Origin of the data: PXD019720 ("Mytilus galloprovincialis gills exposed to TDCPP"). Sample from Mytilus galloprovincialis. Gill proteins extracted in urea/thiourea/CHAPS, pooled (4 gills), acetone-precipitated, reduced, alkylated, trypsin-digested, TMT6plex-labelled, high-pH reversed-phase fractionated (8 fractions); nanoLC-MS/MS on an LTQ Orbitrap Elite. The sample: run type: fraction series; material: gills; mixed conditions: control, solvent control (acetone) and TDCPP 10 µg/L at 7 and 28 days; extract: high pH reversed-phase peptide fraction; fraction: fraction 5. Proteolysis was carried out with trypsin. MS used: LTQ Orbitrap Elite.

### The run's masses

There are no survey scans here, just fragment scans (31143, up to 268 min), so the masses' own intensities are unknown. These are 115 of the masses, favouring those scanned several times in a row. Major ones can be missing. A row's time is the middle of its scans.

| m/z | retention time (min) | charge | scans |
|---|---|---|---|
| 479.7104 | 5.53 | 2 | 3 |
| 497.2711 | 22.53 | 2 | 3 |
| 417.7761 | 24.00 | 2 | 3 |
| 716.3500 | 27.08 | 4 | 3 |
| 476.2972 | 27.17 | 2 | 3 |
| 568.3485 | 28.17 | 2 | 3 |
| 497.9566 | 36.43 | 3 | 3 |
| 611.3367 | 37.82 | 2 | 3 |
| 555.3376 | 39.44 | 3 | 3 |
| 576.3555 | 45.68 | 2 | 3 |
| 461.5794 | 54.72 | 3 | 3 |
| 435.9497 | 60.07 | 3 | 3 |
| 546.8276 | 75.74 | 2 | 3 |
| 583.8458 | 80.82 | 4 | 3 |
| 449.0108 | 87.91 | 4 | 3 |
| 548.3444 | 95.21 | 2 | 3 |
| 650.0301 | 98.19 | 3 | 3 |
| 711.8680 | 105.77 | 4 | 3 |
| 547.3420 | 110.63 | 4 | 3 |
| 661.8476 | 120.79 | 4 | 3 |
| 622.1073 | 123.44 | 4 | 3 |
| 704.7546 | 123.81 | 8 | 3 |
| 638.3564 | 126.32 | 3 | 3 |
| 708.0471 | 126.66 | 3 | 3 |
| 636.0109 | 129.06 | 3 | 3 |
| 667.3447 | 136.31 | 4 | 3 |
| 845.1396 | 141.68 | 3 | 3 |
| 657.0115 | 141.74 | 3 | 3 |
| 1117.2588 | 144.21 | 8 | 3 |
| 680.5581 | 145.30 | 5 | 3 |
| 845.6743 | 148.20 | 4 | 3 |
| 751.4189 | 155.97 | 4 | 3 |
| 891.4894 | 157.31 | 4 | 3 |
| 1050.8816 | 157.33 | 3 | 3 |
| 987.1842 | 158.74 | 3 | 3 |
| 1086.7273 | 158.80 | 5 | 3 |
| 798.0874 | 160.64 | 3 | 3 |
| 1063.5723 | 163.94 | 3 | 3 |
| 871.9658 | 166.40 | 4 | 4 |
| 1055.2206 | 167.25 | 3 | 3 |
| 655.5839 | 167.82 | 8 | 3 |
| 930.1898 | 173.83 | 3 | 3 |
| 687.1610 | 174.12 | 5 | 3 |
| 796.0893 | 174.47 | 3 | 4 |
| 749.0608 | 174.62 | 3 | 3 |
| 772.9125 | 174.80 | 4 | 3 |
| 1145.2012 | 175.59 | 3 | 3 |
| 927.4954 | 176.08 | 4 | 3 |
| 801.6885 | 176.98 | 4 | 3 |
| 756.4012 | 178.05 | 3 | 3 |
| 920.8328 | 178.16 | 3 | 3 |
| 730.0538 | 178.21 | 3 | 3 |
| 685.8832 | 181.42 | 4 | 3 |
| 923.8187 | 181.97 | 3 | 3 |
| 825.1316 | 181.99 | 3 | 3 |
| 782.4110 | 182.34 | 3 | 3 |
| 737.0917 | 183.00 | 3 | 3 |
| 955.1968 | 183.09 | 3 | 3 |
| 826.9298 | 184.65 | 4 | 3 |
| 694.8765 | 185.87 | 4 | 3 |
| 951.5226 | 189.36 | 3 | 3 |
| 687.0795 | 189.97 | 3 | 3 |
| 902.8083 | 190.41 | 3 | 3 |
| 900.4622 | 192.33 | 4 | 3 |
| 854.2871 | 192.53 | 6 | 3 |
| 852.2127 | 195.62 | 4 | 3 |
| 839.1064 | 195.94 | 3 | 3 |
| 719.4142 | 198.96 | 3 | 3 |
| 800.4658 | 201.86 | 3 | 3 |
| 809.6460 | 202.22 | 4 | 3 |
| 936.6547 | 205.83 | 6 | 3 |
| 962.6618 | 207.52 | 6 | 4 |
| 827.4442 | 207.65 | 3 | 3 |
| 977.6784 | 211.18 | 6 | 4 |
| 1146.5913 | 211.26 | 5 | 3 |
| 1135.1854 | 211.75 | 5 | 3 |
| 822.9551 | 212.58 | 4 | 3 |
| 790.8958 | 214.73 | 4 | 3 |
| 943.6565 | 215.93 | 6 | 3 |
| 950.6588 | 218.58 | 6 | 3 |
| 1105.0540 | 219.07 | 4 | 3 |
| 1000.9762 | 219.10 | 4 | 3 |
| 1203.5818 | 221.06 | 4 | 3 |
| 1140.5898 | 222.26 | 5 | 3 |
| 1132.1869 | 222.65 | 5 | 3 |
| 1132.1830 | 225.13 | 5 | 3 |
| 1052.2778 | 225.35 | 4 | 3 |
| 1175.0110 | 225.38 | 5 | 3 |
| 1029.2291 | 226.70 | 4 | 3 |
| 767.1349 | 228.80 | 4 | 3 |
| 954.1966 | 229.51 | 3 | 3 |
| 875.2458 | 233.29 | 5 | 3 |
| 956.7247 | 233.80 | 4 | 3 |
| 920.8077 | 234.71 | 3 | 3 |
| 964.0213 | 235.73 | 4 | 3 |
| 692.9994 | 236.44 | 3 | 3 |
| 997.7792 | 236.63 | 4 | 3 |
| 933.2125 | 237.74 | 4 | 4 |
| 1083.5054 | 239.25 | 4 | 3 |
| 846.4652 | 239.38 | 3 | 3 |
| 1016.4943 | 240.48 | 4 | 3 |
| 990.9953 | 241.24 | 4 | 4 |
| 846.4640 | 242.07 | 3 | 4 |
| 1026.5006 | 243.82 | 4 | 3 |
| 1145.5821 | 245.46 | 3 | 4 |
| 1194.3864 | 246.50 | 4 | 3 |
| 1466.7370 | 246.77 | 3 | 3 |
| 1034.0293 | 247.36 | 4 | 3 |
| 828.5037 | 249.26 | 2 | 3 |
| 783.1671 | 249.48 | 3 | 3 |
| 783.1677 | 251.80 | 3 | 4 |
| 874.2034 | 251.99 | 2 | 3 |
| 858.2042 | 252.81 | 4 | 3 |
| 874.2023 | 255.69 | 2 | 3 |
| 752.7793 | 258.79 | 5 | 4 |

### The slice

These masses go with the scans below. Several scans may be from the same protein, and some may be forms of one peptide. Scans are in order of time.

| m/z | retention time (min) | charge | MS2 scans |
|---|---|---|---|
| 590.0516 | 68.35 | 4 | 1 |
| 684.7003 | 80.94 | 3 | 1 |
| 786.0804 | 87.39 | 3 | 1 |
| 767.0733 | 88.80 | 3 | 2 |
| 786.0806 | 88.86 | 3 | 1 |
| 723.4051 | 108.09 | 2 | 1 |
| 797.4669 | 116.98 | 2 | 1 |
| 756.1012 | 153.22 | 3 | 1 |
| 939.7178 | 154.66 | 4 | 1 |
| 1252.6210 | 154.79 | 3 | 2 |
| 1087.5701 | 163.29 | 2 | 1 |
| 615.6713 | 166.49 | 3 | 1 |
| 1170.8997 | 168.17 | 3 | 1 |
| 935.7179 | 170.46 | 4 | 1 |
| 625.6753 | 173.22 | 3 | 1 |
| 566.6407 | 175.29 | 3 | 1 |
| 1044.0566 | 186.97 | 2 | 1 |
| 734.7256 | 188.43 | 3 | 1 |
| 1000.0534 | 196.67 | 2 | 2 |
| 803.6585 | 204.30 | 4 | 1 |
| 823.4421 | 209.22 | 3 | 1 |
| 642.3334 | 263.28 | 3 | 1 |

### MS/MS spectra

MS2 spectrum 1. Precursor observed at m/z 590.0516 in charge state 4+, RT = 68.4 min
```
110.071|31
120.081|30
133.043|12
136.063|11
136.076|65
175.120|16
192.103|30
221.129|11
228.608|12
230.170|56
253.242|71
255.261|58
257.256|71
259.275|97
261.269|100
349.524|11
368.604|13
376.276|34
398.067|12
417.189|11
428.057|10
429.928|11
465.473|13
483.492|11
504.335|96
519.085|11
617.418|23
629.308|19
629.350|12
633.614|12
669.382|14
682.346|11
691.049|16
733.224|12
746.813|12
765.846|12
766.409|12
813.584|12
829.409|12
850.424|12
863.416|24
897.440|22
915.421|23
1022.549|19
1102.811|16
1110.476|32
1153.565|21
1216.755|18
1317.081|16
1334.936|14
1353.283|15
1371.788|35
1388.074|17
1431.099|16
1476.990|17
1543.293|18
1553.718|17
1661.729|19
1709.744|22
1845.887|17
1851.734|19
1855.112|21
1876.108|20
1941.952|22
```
Annotated peaks: 110.071 = imm. H, 133.043 = imm. C(cam), 136.063 = b2-NH3++, 230.170 = intact tag, 376.276 = y1+, 417.189 = b3+, 504.335 = y3+, 617.418 = y4+, 629.350 = b5+, 766.409 = b6+, 897.440 = b7+, 1153.565 = b10+
Candidates, best first:
1. MREIVHMQAGQC(+57.02)GNQIGAK(+229.16), 0.90

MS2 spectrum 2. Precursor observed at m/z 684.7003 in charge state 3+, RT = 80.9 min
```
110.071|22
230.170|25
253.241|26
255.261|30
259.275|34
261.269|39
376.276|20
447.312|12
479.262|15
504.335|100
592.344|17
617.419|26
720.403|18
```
Annotated peaks: 110.071 = imm. H, 230.170 = intact tag, 376.276 = y1+, 447.312 = y2+, 479.262 = b4+, 504.335 = y3+, 592.344 = b5+, 617.419 = y4+, 720.403 = b6+
Candidates, best first:
1. EIVHLQAGQC(+57.02)GNQIGAK(+229.16), 0.45
2. EIVHIQAGQC(+57.02)GNQIGAK(+229.16), 0.45

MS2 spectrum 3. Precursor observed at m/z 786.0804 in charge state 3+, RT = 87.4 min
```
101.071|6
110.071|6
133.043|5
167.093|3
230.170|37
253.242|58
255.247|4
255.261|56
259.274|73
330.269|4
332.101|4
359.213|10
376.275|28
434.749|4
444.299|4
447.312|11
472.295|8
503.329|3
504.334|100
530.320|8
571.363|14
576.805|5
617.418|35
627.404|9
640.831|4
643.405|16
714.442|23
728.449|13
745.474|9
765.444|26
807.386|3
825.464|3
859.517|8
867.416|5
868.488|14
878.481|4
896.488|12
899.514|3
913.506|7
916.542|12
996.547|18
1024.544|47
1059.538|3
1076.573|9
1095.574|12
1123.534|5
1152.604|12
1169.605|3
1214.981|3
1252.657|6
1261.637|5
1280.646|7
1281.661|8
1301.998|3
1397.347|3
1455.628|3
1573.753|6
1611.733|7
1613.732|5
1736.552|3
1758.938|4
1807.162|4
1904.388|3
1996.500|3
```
Compared with scan 1, the neutral mass is about 0.96 Da lighter. Shared peaks include that scan's y1+, y3+ and y4+. Shifted by that mass: scan 1's b6+ to 765.444 (b4+ here), b7+ to 896.488 (b5+ here), b10+ to 1152.604 (b8+ here).
Annotated peaks: 101.071 = imm. Q, 110.071 = imm. H, 133.043 = imm. C(cam), 230.170 = intact tag, 332.101 = internal C(+57.02)GN, 359.213 = b1+, 376.275 = y1+, 444.299 = a2+, 447.312 = y2+, 472.295 = b2+, 504.334 = y3+, 571.363 = b3+, 576.805 = b8++, 617.418 = y4+, 640.831 = b9++, 728.449 = y5-NH3+, 745.474 = y5+, 765.444 = b4+, 859.517 = y6+, 868.488 = a5+, 878.481 = b5-H2O+, 896.488 = b5+, 899.514 = y7-NH3+, 916.542 = y7+, 996.547 = a6+, 1024.544 = b6+, 1059.538 = y8-NH3+, 1076.573 = y8+, 1095.574 = b7+, 1152.604 = b8+, 1252.657 = a9+, 1261.637 = y10+, 1280.646 = b9+, 1281.661 = b9+ isotope
Candidates, best first:
1. (+229.16)-EIVH(+57.02)MQAGQC(+57.02)GNQIGAK(+229.16), 0.90

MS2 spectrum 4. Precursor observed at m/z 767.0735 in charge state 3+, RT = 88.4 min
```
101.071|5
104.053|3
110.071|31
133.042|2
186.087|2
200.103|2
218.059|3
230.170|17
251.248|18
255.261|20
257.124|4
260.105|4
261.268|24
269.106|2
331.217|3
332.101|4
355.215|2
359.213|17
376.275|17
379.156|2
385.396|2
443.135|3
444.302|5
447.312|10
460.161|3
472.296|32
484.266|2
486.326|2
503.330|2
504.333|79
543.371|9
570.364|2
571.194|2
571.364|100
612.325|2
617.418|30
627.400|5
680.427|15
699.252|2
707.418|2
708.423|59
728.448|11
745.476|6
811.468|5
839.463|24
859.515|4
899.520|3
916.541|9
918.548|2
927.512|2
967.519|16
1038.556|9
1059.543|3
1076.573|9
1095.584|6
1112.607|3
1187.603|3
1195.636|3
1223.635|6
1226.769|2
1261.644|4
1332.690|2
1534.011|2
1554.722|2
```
Relative to scan 3, the neutral mass is about 57.02 Da lighter. Shared peaks include scan 3's y2+, y3+, y4+, y5+, y6+, y7+, y8+ and y10+. Moved by the same mass: scan 3's b4+ to 708.423, b5+ to 839.463, b6+ to 967.519, b7+ to 1038.556, b8+ to 1095.584.
Annotated peaks: 101.071 = imm. Q, 104.053 = imm. M, 110.071 = imm. H, 133.042 = imm. C(cam), 186.087 = internal GQ, 200.103 = internal QA, 218.059 = internal C(+57.02)G, 230.170 = intact tag, 257.124 = internal QAG, 260.105 = internal MQ, 269.106 = internal HM, 331.217 = a1+, 332.101 = internal C(+57.02)GN, 359.213 = b1+, 376.275 = y1+, 444.302 = a2+, 447.312 = y2+, 460.161 = internal QC(+57.02)GN, 472.296 = b2+, 484.266 = b6++, 486.326 = y3-H2O+, 504.333 = y3+, 543.371 = a3+, 571.364 = b3+, 612.325 = b9++, 617.418 = y4+, 680.427 = a4+, 708.423 = b4+, 728.448 = y5-NH3+, 745.476 = y5+, 811.468 = a5+, 839.463 = b5+, 859.515 = y6+, 899.520 = y7-NH3+, 916.541 = y7+, 967.519 = b6+, 1038.556 = b7+, 1059.543 = y8-NH3+, 1076.573 = y8+, 1095.584 = b8+, 1187.603 = y9-NH3+, 1195.636 = a9+, 1223.635 = b9+, 1261.644 = y10+, 1332.690 = y11+, 1554.722 = b12+
Candidates, best first:
1. (+229.16)-EIVHMQAGQC(+57.02)GNQIGAK(+229.16), 0.99

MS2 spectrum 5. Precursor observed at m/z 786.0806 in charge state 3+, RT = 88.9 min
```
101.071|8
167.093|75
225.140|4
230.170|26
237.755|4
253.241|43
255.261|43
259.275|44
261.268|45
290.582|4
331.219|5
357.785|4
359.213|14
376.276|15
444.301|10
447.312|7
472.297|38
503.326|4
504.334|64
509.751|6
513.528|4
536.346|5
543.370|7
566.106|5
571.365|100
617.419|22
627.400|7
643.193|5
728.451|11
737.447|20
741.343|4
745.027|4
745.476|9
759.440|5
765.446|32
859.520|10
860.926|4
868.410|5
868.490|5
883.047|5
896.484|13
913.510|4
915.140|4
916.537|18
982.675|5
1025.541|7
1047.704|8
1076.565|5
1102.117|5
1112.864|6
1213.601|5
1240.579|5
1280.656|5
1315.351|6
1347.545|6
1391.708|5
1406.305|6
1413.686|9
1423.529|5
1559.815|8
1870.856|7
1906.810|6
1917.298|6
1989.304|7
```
Same precursor as scan 3. The peaks in common include scan 3's y1+, y2+, y3+, y4+, y5+, y6+, y7+ and y8+.
Annotated peaks: 101.071 = imm. Q, 230.170 = intact tag, 331.219 = a1+, 359.213 = b1+, 376.276 = y1+, 444.301 = a2+, 447.312 = y2+, 472.297 = b2+, 504.334 = y3+, 543.370 = a3+, 571.365 = b3+, 617.419 = y4+, 728.451 = y5-NH3+, 737.447 = a4+, 745.476 = y5+, 765.446 = b4+, 859.520 = y6+, 868.490 = a5+, 896.484 = b5+, 916.537 = y7+, 1076.565 = y8+, 1280.656 = b9+
Candidates, best first:
1. (+229.16)-EIVH(+57.02)MQAGQC(+57.02)GNQIGAK(+229.16), 0.75

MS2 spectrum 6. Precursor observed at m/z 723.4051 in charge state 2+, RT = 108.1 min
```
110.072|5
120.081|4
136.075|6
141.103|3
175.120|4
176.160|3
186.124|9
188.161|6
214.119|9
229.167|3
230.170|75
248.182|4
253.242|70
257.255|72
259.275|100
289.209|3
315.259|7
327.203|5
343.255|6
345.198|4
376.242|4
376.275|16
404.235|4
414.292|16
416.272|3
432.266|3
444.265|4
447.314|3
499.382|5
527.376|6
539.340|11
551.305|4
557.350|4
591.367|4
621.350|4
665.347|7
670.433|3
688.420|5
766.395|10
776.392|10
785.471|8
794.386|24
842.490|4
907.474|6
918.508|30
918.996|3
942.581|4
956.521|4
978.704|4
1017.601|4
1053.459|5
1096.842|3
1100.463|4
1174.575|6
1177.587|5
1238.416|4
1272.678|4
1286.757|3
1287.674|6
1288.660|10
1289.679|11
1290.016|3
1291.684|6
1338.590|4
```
Annotated peaks: 120.081 = imm. F, 136.075 = imm. Y, 230.170 = intact tag, 289.209 = a1+, 376.242 = a2+, 376.275 = y1+, 404.235 = b2+, 539.340 = y2+, 551.305 = b3+, 665.347 = b4+, 766.395 = a5+, 794.386 = b5+, 907.474 = b6+
Candidates, best first:
1. (+229.16)-SSFNEIYK(+229.16), 0.90

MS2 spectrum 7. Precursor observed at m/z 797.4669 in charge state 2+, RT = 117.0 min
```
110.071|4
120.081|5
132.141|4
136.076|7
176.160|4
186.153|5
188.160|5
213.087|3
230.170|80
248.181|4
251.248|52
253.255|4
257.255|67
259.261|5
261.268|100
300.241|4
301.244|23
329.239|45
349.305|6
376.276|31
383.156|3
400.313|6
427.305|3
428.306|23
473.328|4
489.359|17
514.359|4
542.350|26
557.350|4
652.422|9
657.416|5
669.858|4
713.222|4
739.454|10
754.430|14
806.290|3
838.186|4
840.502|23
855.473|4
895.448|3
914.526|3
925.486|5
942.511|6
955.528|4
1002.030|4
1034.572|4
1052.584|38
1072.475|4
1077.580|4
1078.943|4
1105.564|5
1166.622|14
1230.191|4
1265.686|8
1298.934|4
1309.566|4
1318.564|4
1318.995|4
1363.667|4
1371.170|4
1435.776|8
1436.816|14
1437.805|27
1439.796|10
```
Annotated peaks: 136.076 = imm. Y, 230.170 = intact tag, 301.244 = a1+, 329.239 = b1+, 376.276 = y1+, 400.313 = a2+, 428.306 = b2+, 489.359 = y2+, 514.359 = a3+, 542.350 = b3+, 652.422 = y3+, 739.454 = y4+, 754.430 = b5+, 840.502 = y5+, 855.473 = b6+, 925.486 = b7-NH3+, 942.511 = b7+, 955.528 = y6+, 1034.572 = y7-H2O+, 1052.584 = y7+, 1077.580 = a8+, 1105.564 = b8+, 1166.622 = y8+, 1265.686 = y9+
Candidates, best first:
1. (+229.16)-VVNPDTSYLK(+229.16), 0.99

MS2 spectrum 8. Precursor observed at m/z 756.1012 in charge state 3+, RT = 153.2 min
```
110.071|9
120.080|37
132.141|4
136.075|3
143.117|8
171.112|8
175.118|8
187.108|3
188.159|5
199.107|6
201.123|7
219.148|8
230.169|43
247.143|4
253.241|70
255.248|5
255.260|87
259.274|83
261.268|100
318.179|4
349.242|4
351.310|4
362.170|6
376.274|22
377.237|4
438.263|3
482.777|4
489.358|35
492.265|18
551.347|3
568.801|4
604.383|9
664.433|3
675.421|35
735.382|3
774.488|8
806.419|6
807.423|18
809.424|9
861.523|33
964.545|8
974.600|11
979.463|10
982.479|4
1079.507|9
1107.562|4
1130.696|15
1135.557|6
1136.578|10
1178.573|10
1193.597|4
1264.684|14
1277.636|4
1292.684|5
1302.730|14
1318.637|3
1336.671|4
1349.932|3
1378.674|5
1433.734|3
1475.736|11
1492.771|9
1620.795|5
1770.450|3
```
Annotated peaks: 120.080 = imm. F, 230.169 = intact tag, 349.242 = a1+, 376.274 = y1+, 377.237 = b1+, 482.777 = b4++, 489.358 = y2+, 492.265 = b2+, 568.801 = b6++, 604.383 = y3+, 675.421 = y4+, 774.488 = y5+, 861.523 = y6+, 964.545 = b4+, 974.600 = y7+, 1130.696 = y9+, 1264.684 = a8+, 1292.684 = b8+, 1302.730 = y11+
Candidates, best first:
1. (+229.16)-FDK(+229.16)N(+0.98)GDGVISVADLK(+229.16), 0.99

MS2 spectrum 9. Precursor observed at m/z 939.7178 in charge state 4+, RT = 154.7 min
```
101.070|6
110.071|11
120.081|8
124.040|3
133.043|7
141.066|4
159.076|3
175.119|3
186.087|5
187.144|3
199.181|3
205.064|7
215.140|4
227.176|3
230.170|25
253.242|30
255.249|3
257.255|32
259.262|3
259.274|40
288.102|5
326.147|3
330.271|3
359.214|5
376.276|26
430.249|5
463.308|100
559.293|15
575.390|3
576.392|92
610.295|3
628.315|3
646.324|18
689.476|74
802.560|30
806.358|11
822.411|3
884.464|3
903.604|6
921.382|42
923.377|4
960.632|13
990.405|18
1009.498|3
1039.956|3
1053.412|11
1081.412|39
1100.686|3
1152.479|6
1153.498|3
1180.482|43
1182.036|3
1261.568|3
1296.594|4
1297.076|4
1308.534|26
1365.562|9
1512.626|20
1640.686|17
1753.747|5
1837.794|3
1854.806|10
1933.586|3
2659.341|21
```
Annotated peaks: 101.070 = imm. Q, 110.071 = imm. H, 120.081 = imm. F, 133.043 = imm. C(cam), 141.066 = internal GT-H2O, 159.076 = internal GT, 186.087 = internal QG, 187.144 = internal LT-CO, 199.181 = internal LL-CO, 205.064 = internal GM(+15.99), 215.140 = internal LT, 227.176 = internal LL, 230.170 = intact tag, 326.147 = internal THS, 359.214 = b1+, 376.276 = y1+, 430.249 = b2+, 463.308 = y2+, 559.293 = b3+, 576.392 = y3+, 628.315 = b4-H2O+, 646.324 = b4+, 689.476 = y4+, 802.560 = y5+, 806.358 = b5+, 903.604 = y6+, 921.382 = b6+, 960.632 = y7+, 1039.956 = b16++, 1053.412 = a7+, 1081.412 = b7+, 1100.686 = y9-CH4SO+, 1152.479 = a8+, 1180.482 = b8+, 1182.036 = b20++, 1296.594 = b23++, 1308.534 = b9+, 1365.562 = b10+, 1512.626 = b11+, 1640.686 = b12+, 1837.794 = b14-NH3+, 1854.806 = b14+
Candidates, best first:
1. (+229.16)-EAESC(+57.02)DC(+57.02)VQGFQLTHSLGGGTGAGM(+15.99)GTLLISK(+229.16), 0.99

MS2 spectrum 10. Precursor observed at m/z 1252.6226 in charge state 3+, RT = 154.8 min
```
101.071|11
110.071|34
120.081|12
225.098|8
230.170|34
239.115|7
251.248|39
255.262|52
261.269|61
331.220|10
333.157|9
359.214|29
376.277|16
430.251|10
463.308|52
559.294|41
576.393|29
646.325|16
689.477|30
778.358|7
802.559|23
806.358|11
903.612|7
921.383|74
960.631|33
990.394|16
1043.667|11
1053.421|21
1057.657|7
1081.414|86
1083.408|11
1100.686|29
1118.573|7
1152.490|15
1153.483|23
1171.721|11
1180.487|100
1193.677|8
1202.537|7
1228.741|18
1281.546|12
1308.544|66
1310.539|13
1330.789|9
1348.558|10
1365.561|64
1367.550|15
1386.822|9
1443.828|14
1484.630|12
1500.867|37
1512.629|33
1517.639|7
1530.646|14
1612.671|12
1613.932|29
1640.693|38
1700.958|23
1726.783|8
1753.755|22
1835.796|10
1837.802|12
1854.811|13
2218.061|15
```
The same neutral mass as scan 9, at another charge and at about the same time. Recurring here: scan 9's b14+, y1+, y2+, y3+, y4+, y5+, y6+ and y7+.
Annotated peaks: 101.071 = imm. Q, 110.071 = imm. H, 120.081 = imm. F, 225.098 = internal HS, 230.170 = intact tag, 239.115 = internal TH, 331.220 = a1+, 333.157 = internal QGF, 359.214 = b1+, 376.277 = y1+, 430.251 = b2+, 463.308 = y2+, 559.294 = b3+, 576.393 = y3+, 646.325 = b4+, 689.477 = y4+, 778.358 = a5+, 802.559 = y5+, 806.358 = b5+, 903.612 = y6+, 921.383 = b6+, 960.631 = y7+, 1043.667 = y8-CH4SO+, 1053.421 = a7+, 1081.414 = b7+, 1100.686 = y9-CH4SO+, 1152.490 = a8+, 1171.721 = y10-CH4SO+, 1180.487 = b8+, 1228.741 = y11-CH4SO+, 1308.544 = b9+, 1365.561 = b10+, 1386.822 = y13-CH4SO+, 1484.630 = a11+, 1500.867 = y15-CH4SO+, 1512.629 = b11+, 1640.693 = b12+, 1837.802 = b14-NH3+, 1854.811 = b14+
Candidates, best first:
1. (+229.16)-EAESC(+57.02)DC(+57.02)VQGFQLTHSLGGGTGAGM(+15.99)GTLLISK(+229.16), 0.99

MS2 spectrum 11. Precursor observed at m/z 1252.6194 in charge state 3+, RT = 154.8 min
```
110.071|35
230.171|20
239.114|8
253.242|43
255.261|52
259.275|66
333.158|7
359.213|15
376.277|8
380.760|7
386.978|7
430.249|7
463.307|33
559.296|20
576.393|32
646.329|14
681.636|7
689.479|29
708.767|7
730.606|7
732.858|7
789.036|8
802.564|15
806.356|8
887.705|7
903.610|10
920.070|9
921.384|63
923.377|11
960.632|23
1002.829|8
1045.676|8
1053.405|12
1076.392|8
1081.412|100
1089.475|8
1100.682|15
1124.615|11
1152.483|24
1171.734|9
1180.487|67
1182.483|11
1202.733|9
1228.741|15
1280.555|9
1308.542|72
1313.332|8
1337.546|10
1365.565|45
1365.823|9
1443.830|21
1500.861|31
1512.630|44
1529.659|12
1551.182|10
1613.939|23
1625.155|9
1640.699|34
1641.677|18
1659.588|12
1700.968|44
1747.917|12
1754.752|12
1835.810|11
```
Same neutral mass as scan 9, at another charge and at about the same time. Recurring here: scan 9's b12+, y1+, y2+, y3+, y4+, y5+, y6+ and y7+.
Annotated peaks: 110.071 = imm. H, 230.171 = intact tag, 239.114 = internal TH, 333.158 = internal QGF, 359.213 = b1+, 376.277 = y1+, 430.249 = b2+, 463.307 = y2+, 559.296 = b3+, 576.393 = y3+, 646.329 = b4+, 689.479 = y4+, 802.564 = y5+, 806.356 = b5+, 903.610 = y6+, 921.384 = b6+, 960.632 = y7+, 1081.412 = b7+, 1152.483 = a8+, 1171.734 = y10-CH4SO+, 1180.487 = b8+, 1228.741 = y11-CH4SO+, 1280.555 = a9+, 1308.542 = b9+, 1365.565 = b10+, 1500.861 = y15-CH4SO+, 1512.630 = b11+, 1613.939 = y16-CH4SO+, 1640.699 = b12+, 1700.968 = y17-CH4SO+
Candidates, best first:
1. (+229.16)-EAESC(+57.02)DC(+57.02)VQGFQLTHSLGGGTGAGM(+15.99)GTLLISK(+229.16), 0.99

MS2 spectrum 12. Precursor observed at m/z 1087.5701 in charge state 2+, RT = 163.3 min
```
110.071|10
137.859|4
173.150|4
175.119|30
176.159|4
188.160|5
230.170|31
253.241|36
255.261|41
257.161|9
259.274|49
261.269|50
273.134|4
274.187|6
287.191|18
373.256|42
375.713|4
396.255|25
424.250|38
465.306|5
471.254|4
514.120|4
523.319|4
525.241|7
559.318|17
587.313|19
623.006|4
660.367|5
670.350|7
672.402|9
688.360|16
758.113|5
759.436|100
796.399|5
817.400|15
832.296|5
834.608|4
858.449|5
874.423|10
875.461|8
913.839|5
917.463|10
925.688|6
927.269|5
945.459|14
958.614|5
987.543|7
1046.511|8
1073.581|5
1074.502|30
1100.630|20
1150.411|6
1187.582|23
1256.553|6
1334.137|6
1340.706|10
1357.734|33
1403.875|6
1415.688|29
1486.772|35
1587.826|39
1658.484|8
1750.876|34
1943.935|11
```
Annotated peaks: 110.071 = imm. H, 175.119 = y1+, 230.170 = intact tag, 257.161 = y2-NH3+, 274.187 = y2+, 287.191 = b1+, 373.256 = y3+, 396.255 = a2+, 424.250 = b2+, 471.254 = y4-NH3+, 559.318 = a3+, 587.313 = b3+, 660.367 = a4+, 670.350 = b4-H2O+, 672.402 = y6+, 688.360 = b4+, 759.436 = y7+, 817.400 = b5+, 874.423 = b6+, 917.463 = a7+, 945.459 = b7+, 987.543 = y9+, 1046.511 = a8+, 1074.502 = b8+, 1100.630 = y10+, 1187.582 = b9+, 1340.706 = y13-NH3+, 1357.734 = y13+, 1415.688 = b11+, 1486.772 = y14+, 1587.826 = y15+, 1750.876 = y16+
Candidates, best first:
1. (+229.16)-GHYTEGAELIDSALDVVR, 0.99

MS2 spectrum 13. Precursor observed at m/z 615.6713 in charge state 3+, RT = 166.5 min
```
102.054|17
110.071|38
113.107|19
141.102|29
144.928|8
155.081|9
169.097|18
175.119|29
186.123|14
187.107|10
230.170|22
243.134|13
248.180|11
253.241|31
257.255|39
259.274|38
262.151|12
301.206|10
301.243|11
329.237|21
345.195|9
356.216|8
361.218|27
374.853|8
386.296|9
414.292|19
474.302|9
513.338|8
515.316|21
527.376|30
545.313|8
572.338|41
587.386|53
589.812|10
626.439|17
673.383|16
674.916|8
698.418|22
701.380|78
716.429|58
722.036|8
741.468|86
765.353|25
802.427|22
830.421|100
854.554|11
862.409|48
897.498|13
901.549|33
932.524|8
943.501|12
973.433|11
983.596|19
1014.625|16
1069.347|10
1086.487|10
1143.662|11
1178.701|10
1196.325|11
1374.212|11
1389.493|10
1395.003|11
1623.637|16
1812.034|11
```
Annotated peaks: 102.054 = imm. E, 175.119 = y1+, 230.170 = intact tag, 301.206 = b1+, 361.218 = y3+, 386.296 = a2+, 414.292 = b2+, 527.376 = b3+, 626.439 = b4+, 741.468 = b5+, 765.353 = y7+, 854.554 = b6+, 862.409 = y8+, 973.433 = y9-H2O+, 983.596 = b7+
Candidates, best first:
1. (+229.16)-AILVDLEPGTMDSVR, 0.99

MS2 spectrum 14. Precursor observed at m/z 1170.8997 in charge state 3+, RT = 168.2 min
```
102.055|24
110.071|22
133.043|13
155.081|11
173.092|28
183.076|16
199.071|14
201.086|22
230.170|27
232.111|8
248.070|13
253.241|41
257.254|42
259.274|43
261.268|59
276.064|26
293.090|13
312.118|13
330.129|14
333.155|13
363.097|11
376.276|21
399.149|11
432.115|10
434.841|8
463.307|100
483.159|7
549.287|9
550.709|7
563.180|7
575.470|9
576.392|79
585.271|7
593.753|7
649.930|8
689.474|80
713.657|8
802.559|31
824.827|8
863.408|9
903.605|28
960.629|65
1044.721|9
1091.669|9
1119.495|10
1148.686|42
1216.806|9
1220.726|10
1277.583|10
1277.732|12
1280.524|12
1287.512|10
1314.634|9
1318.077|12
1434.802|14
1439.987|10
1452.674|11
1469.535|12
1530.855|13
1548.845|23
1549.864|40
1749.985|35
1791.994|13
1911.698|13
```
Against scan 11, the neutral mass is about 245.16 Da lighter. The peaks in common include scan 11's y1+, y2+, y3+, y4+, y5+, y6+ and y7+.
Annotated peaks: 102.055 = a1+, 110.071 = imm. H, 133.043 = imm. C(cam), 173.092 = a2+, 183.076 = b2-H2O+, 201.086 = b2+, 230.170 = intact tag, 248.070 = internal SC(+57.02), 276.064 = internal C(+57.02)D, 312.118 = b3-H2O+, 330.129 = b3+, 333.155 = internal QGF, 363.097 = internal SC(+57.02)D, 376.276 = y1+, 399.149 = b4-H2O+, 463.307 = y2+, 576.392 = y3+, 689.474 = y4+, 802.559 = y5+, 903.605 = y6+, 960.629 = y7+, 1091.669 = y8+, 1148.686 = y9+, 1530.855 = y15-H2O+, 1548.845 = y15+
Candidates, best first:
1. EAESC(+57.02)DC(+57.02)VQGFQLTHSLGGGTGAGMGTLLISK(+229.16), 0.90

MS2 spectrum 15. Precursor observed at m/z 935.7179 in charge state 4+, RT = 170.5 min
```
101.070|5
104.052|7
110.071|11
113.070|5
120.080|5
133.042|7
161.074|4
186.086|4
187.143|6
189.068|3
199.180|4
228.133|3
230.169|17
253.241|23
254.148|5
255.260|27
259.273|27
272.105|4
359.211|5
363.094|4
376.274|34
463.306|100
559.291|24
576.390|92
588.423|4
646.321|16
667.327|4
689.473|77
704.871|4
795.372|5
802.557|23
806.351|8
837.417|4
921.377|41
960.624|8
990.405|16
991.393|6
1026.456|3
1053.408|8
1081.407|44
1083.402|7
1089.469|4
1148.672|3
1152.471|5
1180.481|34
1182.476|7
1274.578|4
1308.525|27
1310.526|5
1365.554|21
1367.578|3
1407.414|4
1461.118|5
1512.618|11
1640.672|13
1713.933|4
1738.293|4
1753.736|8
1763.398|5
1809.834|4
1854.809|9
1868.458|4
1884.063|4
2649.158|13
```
Compared with scan 14, this peptide measures about 229.17 Da heavier. The peaks in common include that scan's y1+, y2+, y3+, y4+, y5+ and y7+. Shifted by that mass: that scan's b3+ to 559.291.
Annotated peaks: 101.070 = imm. Q, 104.052 = imm. M, 110.071 = imm. H, 120.080 = imm. F, 133.042 = imm. C(cam), 161.074 = internal GM-CO, 186.086 = internal QG, 189.068 = internal GM, 228.133 = internal VQ, 230.169 = intact tag, 359.211 = b1+, 363.094 = internal SC(+57.02)D, 376.274 = y1+, 463.306 = y2+, 559.291 = b3+, 576.390 = y3+, 646.321 = b4+, 689.473 = y4+, 802.557 = y5+, 806.351 = b5+, 921.377 = b6+, 960.624 = y7+, 1053.408 = a7+, 1081.407 = b7+, 1180.481 = b8+, 1308.525 = b9+, 1365.554 = b10+, 1512.618 = b11+, 1640.672 = b12+, 1854.809 = b14+, 2649.158 = b24+
Candidates, best first:
1. (+229.16)-EAESC(+57.02)DC(+57.02)VQGFQLTHSLGGGTGAGMGTLLISK(+229.16), 0.99

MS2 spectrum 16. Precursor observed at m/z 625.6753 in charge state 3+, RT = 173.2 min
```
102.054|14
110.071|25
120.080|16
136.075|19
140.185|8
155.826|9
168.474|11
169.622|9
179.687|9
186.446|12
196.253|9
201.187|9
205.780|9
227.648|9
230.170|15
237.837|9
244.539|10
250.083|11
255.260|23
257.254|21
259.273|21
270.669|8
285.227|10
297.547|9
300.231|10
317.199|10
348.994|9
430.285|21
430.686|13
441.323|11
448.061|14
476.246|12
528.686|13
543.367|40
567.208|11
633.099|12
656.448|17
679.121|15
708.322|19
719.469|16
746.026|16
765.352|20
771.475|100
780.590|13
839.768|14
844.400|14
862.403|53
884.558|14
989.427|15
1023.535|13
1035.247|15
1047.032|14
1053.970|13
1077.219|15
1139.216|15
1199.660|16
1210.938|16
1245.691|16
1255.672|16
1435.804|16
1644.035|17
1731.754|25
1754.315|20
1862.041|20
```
Annotated peaks: 102.054 = imm. E, 230.170 = intact tag, 317.199 = b1+, 430.285 = b2+, 476.246 = y4+, 543.367 = b3+, 656.448 = b4+, 708.322 = y6+, 765.352 = y7+, 771.475 = b5+, 844.400 = y8-H2O+, 862.403 = y8+, 884.558 = b6+
Candidates, best first:
1. (+229.16)-SILIDLEPGTMDSVR, 0.99

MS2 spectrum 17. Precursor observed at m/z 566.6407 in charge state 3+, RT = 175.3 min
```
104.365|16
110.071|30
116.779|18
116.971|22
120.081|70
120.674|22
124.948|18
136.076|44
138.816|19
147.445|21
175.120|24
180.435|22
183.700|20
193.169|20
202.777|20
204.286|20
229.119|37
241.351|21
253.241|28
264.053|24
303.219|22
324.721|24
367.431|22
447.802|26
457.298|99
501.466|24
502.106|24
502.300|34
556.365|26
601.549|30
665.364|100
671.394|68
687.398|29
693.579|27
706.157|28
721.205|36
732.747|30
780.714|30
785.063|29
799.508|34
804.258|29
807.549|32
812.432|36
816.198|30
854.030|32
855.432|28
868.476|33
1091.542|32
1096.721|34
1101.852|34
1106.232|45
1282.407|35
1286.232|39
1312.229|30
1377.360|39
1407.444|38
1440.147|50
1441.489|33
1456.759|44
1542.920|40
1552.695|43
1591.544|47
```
Annotated peaks: 120.081 = imm. F, 136.076 = imm. Y, 175.120 = y1+, 457.298 = b2+, 502.300 = y4+, 556.365 = b3+, 665.364 = y5+, 671.394 = b4+, 812.432 = y6+, 868.476 = b6-H2O+
Candidates, best first:
1. (+229.16)-LNVDQSFYDLVR, 0.99

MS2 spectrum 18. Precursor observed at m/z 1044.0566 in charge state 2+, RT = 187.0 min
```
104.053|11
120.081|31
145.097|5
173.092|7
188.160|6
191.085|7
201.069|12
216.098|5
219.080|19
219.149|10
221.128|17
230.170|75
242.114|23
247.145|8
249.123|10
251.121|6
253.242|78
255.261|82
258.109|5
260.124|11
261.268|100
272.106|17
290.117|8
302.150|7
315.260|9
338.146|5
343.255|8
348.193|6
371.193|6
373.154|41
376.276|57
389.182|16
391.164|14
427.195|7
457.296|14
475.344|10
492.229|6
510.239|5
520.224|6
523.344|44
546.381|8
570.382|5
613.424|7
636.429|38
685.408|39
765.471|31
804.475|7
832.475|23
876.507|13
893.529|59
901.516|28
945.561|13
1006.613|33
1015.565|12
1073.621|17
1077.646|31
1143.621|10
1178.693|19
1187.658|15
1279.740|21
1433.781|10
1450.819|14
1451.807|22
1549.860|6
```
Annotated peaks: 104.053 = imm. M, 120.081 = imm. F, 145.097 = internal AT-CO, 173.092 = internal AT, 191.085 = a2+, 201.069 = b2-H2O+, 216.098 = internal NT, 219.080 = b2+, 219.149 = internal FV-CO, 221.128 = internal TF-CO, 230.170 = intact tag, 242.114 = internal SAT-H2O, 247.145 = internal FV, 249.123 = internal TF, 258.109 = internal QE, 260.124 = internal SAT, 272.106 = b3-H2O+, 290.117 = b3+, 348.193 = internal TFV, 371.193 = internal IQE, 373.154 = b4-H2O+, 376.276 = y1+, 391.164 = b4+, 520.224 = b5-H2O+, 523.344 = y2+, 636.429 = y3+, 765.471 = y4+, 876.507 = y5-NH3+, 893.529 = y5+, 1006.613 = y6+, 1077.646 = y7+, 1178.693 = y8+, 1279.740 = y9+, 1433.781 = y11-NH3+, 1450.819 = y11+
Candidates, best first:
1. MSATFVGNTTAIQELFK(+229.16), 0.99

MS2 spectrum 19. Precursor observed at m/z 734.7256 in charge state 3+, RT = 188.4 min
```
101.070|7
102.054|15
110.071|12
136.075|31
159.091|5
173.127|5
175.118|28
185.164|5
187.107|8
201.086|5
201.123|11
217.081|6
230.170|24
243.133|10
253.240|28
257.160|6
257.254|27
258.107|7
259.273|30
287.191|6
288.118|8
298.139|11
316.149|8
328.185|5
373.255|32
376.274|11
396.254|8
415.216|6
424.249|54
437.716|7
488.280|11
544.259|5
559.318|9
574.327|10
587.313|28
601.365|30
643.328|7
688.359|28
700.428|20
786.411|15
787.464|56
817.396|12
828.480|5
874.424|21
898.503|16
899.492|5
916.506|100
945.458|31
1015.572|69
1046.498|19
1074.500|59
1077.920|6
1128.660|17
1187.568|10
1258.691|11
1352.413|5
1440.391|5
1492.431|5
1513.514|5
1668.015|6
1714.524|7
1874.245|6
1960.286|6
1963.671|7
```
Annotated peaks: 102.054 = imm. E, 110.071 = imm. H, 136.075 = imm. Y, 175.118 = y1+, 187.107 = internal SV, 201.086 = internal AE, 217.081 = internal ES, 230.170 = intact tag, 243.133 = internal EL, 257.160 = y2-NH3+, 258.107 = internal EGA, 287.191 = b1+, 288.118 = internal TEG, 298.139 = internal VES-H2O, 316.149 = internal VES, 328.185 = internal VID, 373.255 = y3+, 396.254 = a2+, 415.216 = internal VESV, 424.249 = b2+, 437.716 = b6++, 488.280 = y4+, 559.318 = a3+, 587.313 = b3+, 601.365 = y5+, 688.359 = b4+, 700.428 = y6+, 787.464 = y7+, 817.396 = b5+, 874.424 = b6+, 898.503 = y8-H2O+, 916.506 = y8+, 945.458 = b7+, 1015.572 = y9+, 1074.500 = b8+, 1128.660 = y10+
Candidates, best first:
1. (+229.16)-GHYTEGAELVESVIDVVR, 0.50
2. (+229.16)-GHYTEGAELVESVLDVVR, 0.50

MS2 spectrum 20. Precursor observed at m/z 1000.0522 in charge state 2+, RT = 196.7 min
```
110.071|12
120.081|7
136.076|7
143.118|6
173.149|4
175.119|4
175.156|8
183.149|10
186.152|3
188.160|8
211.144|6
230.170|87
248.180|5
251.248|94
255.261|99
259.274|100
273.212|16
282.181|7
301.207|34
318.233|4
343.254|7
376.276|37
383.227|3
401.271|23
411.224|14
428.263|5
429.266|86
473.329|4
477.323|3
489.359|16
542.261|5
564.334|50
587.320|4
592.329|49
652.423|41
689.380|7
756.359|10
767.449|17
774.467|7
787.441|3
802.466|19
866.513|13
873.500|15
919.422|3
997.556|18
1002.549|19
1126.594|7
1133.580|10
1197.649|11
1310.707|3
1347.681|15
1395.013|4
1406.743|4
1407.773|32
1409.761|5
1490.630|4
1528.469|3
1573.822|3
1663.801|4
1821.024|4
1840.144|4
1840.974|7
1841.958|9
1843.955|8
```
Annotated peaks: 136.076 = imm. Y, 183.149 = internal PI-CO, 211.144 = internal PI, 230.170 = intact tag, 273.212 = a1+, 282.181 = internal PIA, 301.207 = b1+, 376.276 = y1+, 401.271 = a2+, 411.224 = internal PIAE, 429.266 = b2+, 489.359 = y2+, 542.261 = internal PIAEM, 564.334 = a3+, 592.329 = b3+, 652.423 = y3+, 689.380 = b4+, 767.449 = y4+, 774.467 = a5+, 802.466 = b5+, 866.513 = y5+, 873.500 = b6+, 997.556 = y6+, 1002.549 = b7+, 1126.594 = y7+, 1133.580 = b8+, 1347.681 = b10+, 1407.773 = y10+
Candidates, best first:
1. (+229.16)-AQYPIAEMVDYLK(+229.16), 0.75

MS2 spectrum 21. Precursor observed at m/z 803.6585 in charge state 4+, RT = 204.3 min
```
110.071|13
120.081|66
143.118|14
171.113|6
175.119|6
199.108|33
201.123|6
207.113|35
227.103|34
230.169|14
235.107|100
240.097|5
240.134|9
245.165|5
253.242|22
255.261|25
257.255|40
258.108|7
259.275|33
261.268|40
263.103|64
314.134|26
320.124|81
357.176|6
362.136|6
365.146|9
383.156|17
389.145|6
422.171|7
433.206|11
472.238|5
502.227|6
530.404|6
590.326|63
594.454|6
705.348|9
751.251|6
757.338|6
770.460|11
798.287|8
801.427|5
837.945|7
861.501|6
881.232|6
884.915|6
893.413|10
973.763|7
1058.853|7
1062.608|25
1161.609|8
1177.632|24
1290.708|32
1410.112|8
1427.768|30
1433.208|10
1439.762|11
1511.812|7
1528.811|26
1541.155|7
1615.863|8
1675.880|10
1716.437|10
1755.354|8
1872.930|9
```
Annotated peaks: 110.071 = imm. H, 120.081 = imm. F, 143.118 = internal GL-CO, 171.113 = internal GL, 175.119 = y1+, 199.108 = internal PE-CO, 201.123 = internal LS, 227.103 = internal PE, 230.169 = intact tag, 235.107 = a2+, 240.097 = internal QE-H2O, 258.108 = internal QE, 263.103 = b2+, 314.134 = internal PES, 320.124 = b3+, 357.176 = internal VQE, 433.206 = b4+, 502.227 = b5-H2O+, 590.326 = y6+, 705.348 = y7+, 893.413 = b8+, 1062.608 = y8+, 1177.632 = y9+, 1290.708 = y10+, 1427.768 = y11+, 1511.812 = y12-NH3+, 1528.811 = y12+, 1675.880 = y13+
Candidates, best first:
1. DFGLSFPESSVQELFTHIDK(+229.16)DGSGTIR, 0.99

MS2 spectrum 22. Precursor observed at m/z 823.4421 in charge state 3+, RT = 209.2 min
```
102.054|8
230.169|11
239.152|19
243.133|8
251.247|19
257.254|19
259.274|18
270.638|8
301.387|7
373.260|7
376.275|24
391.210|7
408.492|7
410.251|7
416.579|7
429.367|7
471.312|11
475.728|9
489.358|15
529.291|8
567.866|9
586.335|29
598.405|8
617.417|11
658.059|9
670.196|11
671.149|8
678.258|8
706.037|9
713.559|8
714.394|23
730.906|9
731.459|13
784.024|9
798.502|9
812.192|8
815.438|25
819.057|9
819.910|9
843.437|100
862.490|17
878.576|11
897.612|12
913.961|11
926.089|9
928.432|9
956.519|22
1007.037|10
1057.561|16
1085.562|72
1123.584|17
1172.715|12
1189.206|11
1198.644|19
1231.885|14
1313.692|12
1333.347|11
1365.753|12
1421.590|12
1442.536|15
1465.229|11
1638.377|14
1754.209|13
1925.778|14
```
Annotated peaks: 102.054 = imm. E, 230.169 = intact tag, 243.133 = internal EI, 376.275 = y1+, 471.312 = b2+, 489.358 = y2+, 586.335 = b3+, 617.417 = y3+, 714.394 = b4+, 731.459 = y4+, 815.438 = a5+, 843.437 = b5+, 862.490 = y5+, 956.519 = b6+, 1057.561 = a7+, 1085.562 = b7+, 1123.584 = y8+, 1198.644 = b8+
Candidates, best first:
1. (+229.16)-QLDQEIELFSSSMNQLK(+229.16), 0.99

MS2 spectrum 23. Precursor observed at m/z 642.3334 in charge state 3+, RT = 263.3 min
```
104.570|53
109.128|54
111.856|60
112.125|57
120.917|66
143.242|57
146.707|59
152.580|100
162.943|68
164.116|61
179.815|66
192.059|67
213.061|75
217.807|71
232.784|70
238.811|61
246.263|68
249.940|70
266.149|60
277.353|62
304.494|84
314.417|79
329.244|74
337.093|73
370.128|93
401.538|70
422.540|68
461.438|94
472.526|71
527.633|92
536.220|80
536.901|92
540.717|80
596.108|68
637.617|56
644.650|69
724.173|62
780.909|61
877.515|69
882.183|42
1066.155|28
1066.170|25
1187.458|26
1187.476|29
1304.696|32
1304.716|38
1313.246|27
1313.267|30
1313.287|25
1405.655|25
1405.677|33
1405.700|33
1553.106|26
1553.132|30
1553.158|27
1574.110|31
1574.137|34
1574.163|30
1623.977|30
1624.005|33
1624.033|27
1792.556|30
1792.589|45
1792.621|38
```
Annotated peaks: no ion series assigned
Candidates, best first: unassigned

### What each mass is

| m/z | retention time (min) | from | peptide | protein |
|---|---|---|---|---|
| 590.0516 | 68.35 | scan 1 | MREIVHMQAGQC(+57.02)GNQIGAK(+229.16) | a variant or close relative of Tubulin beta chain (A0A8B6EYF6) |
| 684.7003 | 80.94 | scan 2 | EIVHLQAGQC(+57.02)GNQIGAK(+229.16) (I or L uncertain) | Tubulin beta chain (A0A8B6EYF6) |
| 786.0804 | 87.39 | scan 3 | (+229.16)-EIVH(+57.02)MQAGQC(+57.02)GNQIGAK(+229.16) | a variant or close relative of Tubulin beta chain (A0A8B6EYF6) |
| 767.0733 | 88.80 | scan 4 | (+229.16)-EIVHMQAGQC(+57.02)GNQIGAK(+229.16) | a variant or close relative of Tubulin beta chain (A0A8B6EYF6) |
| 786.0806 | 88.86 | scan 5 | (+229.16)-EIVH(+57.02)MQAGQC(+57.02)GNQIGAK(+229.16) (uncertain) | a variant or close relative of Tubulin beta chain (A0A8B6EYF6), if the peptide is right |
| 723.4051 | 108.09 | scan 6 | (+229.16)-SSFNEIYK(+229.16) | Ras-related protein R-Ras2 (A0A8B6G4F1) |
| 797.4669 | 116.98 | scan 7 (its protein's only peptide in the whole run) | (+229.16)-VVNPDTSYLK(+229.16) | 2'-5'-oligoadenylate synthetase 1 domain-containing protein (A0A8B6CBM1) (rests on one peptide) |
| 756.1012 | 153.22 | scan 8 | (+229.16)-FDK(+229.16)N(+0.98)GDGVISVADLK(+229.16) | EF-hand domain-containing protein (A0A8B6ELY9) |
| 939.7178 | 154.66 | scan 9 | (+229.16)-EAESC(+57.02)DC(+57.02)VQGFQLTHSLGGGTGAGM(+15.99)GTLLISK(+229.16) | a variant or close relative of Tubulin beta chain (A0A8B6EYF6) |
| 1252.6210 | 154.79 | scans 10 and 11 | (+229.16)-EAESC(+57.02)DC(+57.02)VQGFQLTHSLGGGTGAGM(+15.99)GTLLISK(+229.16) | a variant or close relative of Tubulin beta chain (A0A8B6EYF6) |
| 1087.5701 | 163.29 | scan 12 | (+229.16)-GHYTEGAELIDSALDVVR | a variant or close relative of Tubulin beta chain (A0A8B6EYF6) |
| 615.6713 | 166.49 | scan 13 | (+229.16)-AILVDLEPGTMDSVR | a variant or close relative of Tubulin beta chain (A0A8B6EYF6) |
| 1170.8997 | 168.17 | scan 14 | EAESC(+57.02)DC(+57.02)VQGFQLTHSLGGGTGAGMGTLLISK(+229.16) | a variant or close relative of Tubulin beta chain (A0A8B6EYF6) |
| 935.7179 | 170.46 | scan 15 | (+229.16)-EAESC(+57.02)DC(+57.02)VQGFQLTHSLGGGTGAGMGTLLISK(+229.16) | a variant or close relative of Tubulin beta chain (A0A8B6EYF6) |
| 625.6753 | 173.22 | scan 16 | (+229.16)-SILIDLEPGTMDSVR | a variant or close relative of Tubulin beta chain (A0A8B6EYF6) |
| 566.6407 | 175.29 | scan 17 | (+229.16)-LNVDQSFYDLVR | Ras-related protein R-Ras2 (A0A8B6G4F1) |
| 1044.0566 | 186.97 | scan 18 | MSATFVGNTTAIQELFK(+229.16) | a variant or close relative of Tubulin beta chain (A0A8B6EYF6) |
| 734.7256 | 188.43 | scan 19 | (+229.16)-GHYTEGAELVESVIDVVR (I or L uncertain) | a variant or close relative of Tubulin beta chain (A0A8B6EYF6) |
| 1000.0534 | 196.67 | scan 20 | (+229.16)-AQYPIAEMVDYLK(+229.16) (uncertain) | - |
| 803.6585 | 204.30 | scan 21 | DFGLSFPESSVQELFTHIDK(+229.16)DGSGTIR | EF-hand domain-containing protein (A0A8B6ELY9) |
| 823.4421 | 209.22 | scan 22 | (+229.16)-QLDQEIELFSSSMNQLK(+229.16) | Prefoldin alpha subunit (A0A8B6E471) |
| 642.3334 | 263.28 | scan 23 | unlabelled | - |

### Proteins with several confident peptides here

- Scans 1, 2, 3, 4, 9, 10, 11, 12, 13, 14, 15, 16, 18 and 19: 9 peptides of Tubulin beta chain (MGAL_10B065237, A0A8B6EYF6) or of its close relatives. Scan 5 may belong here too.
- Scans 6 and 17: 2 peptides of Ras-related protein R-Ras2 (MGAL_10B006939, A0A8B6G4F1). These scans cover residues 98-105 and 161-172 of its 202 residues.
- Scans 8 and 21: 2 peptides of EF-hand domain-containing protein (MGAL_10B017415, A0A8B6ELY9). These scans cover residues 24-50 and 77-91 of its 161 residues.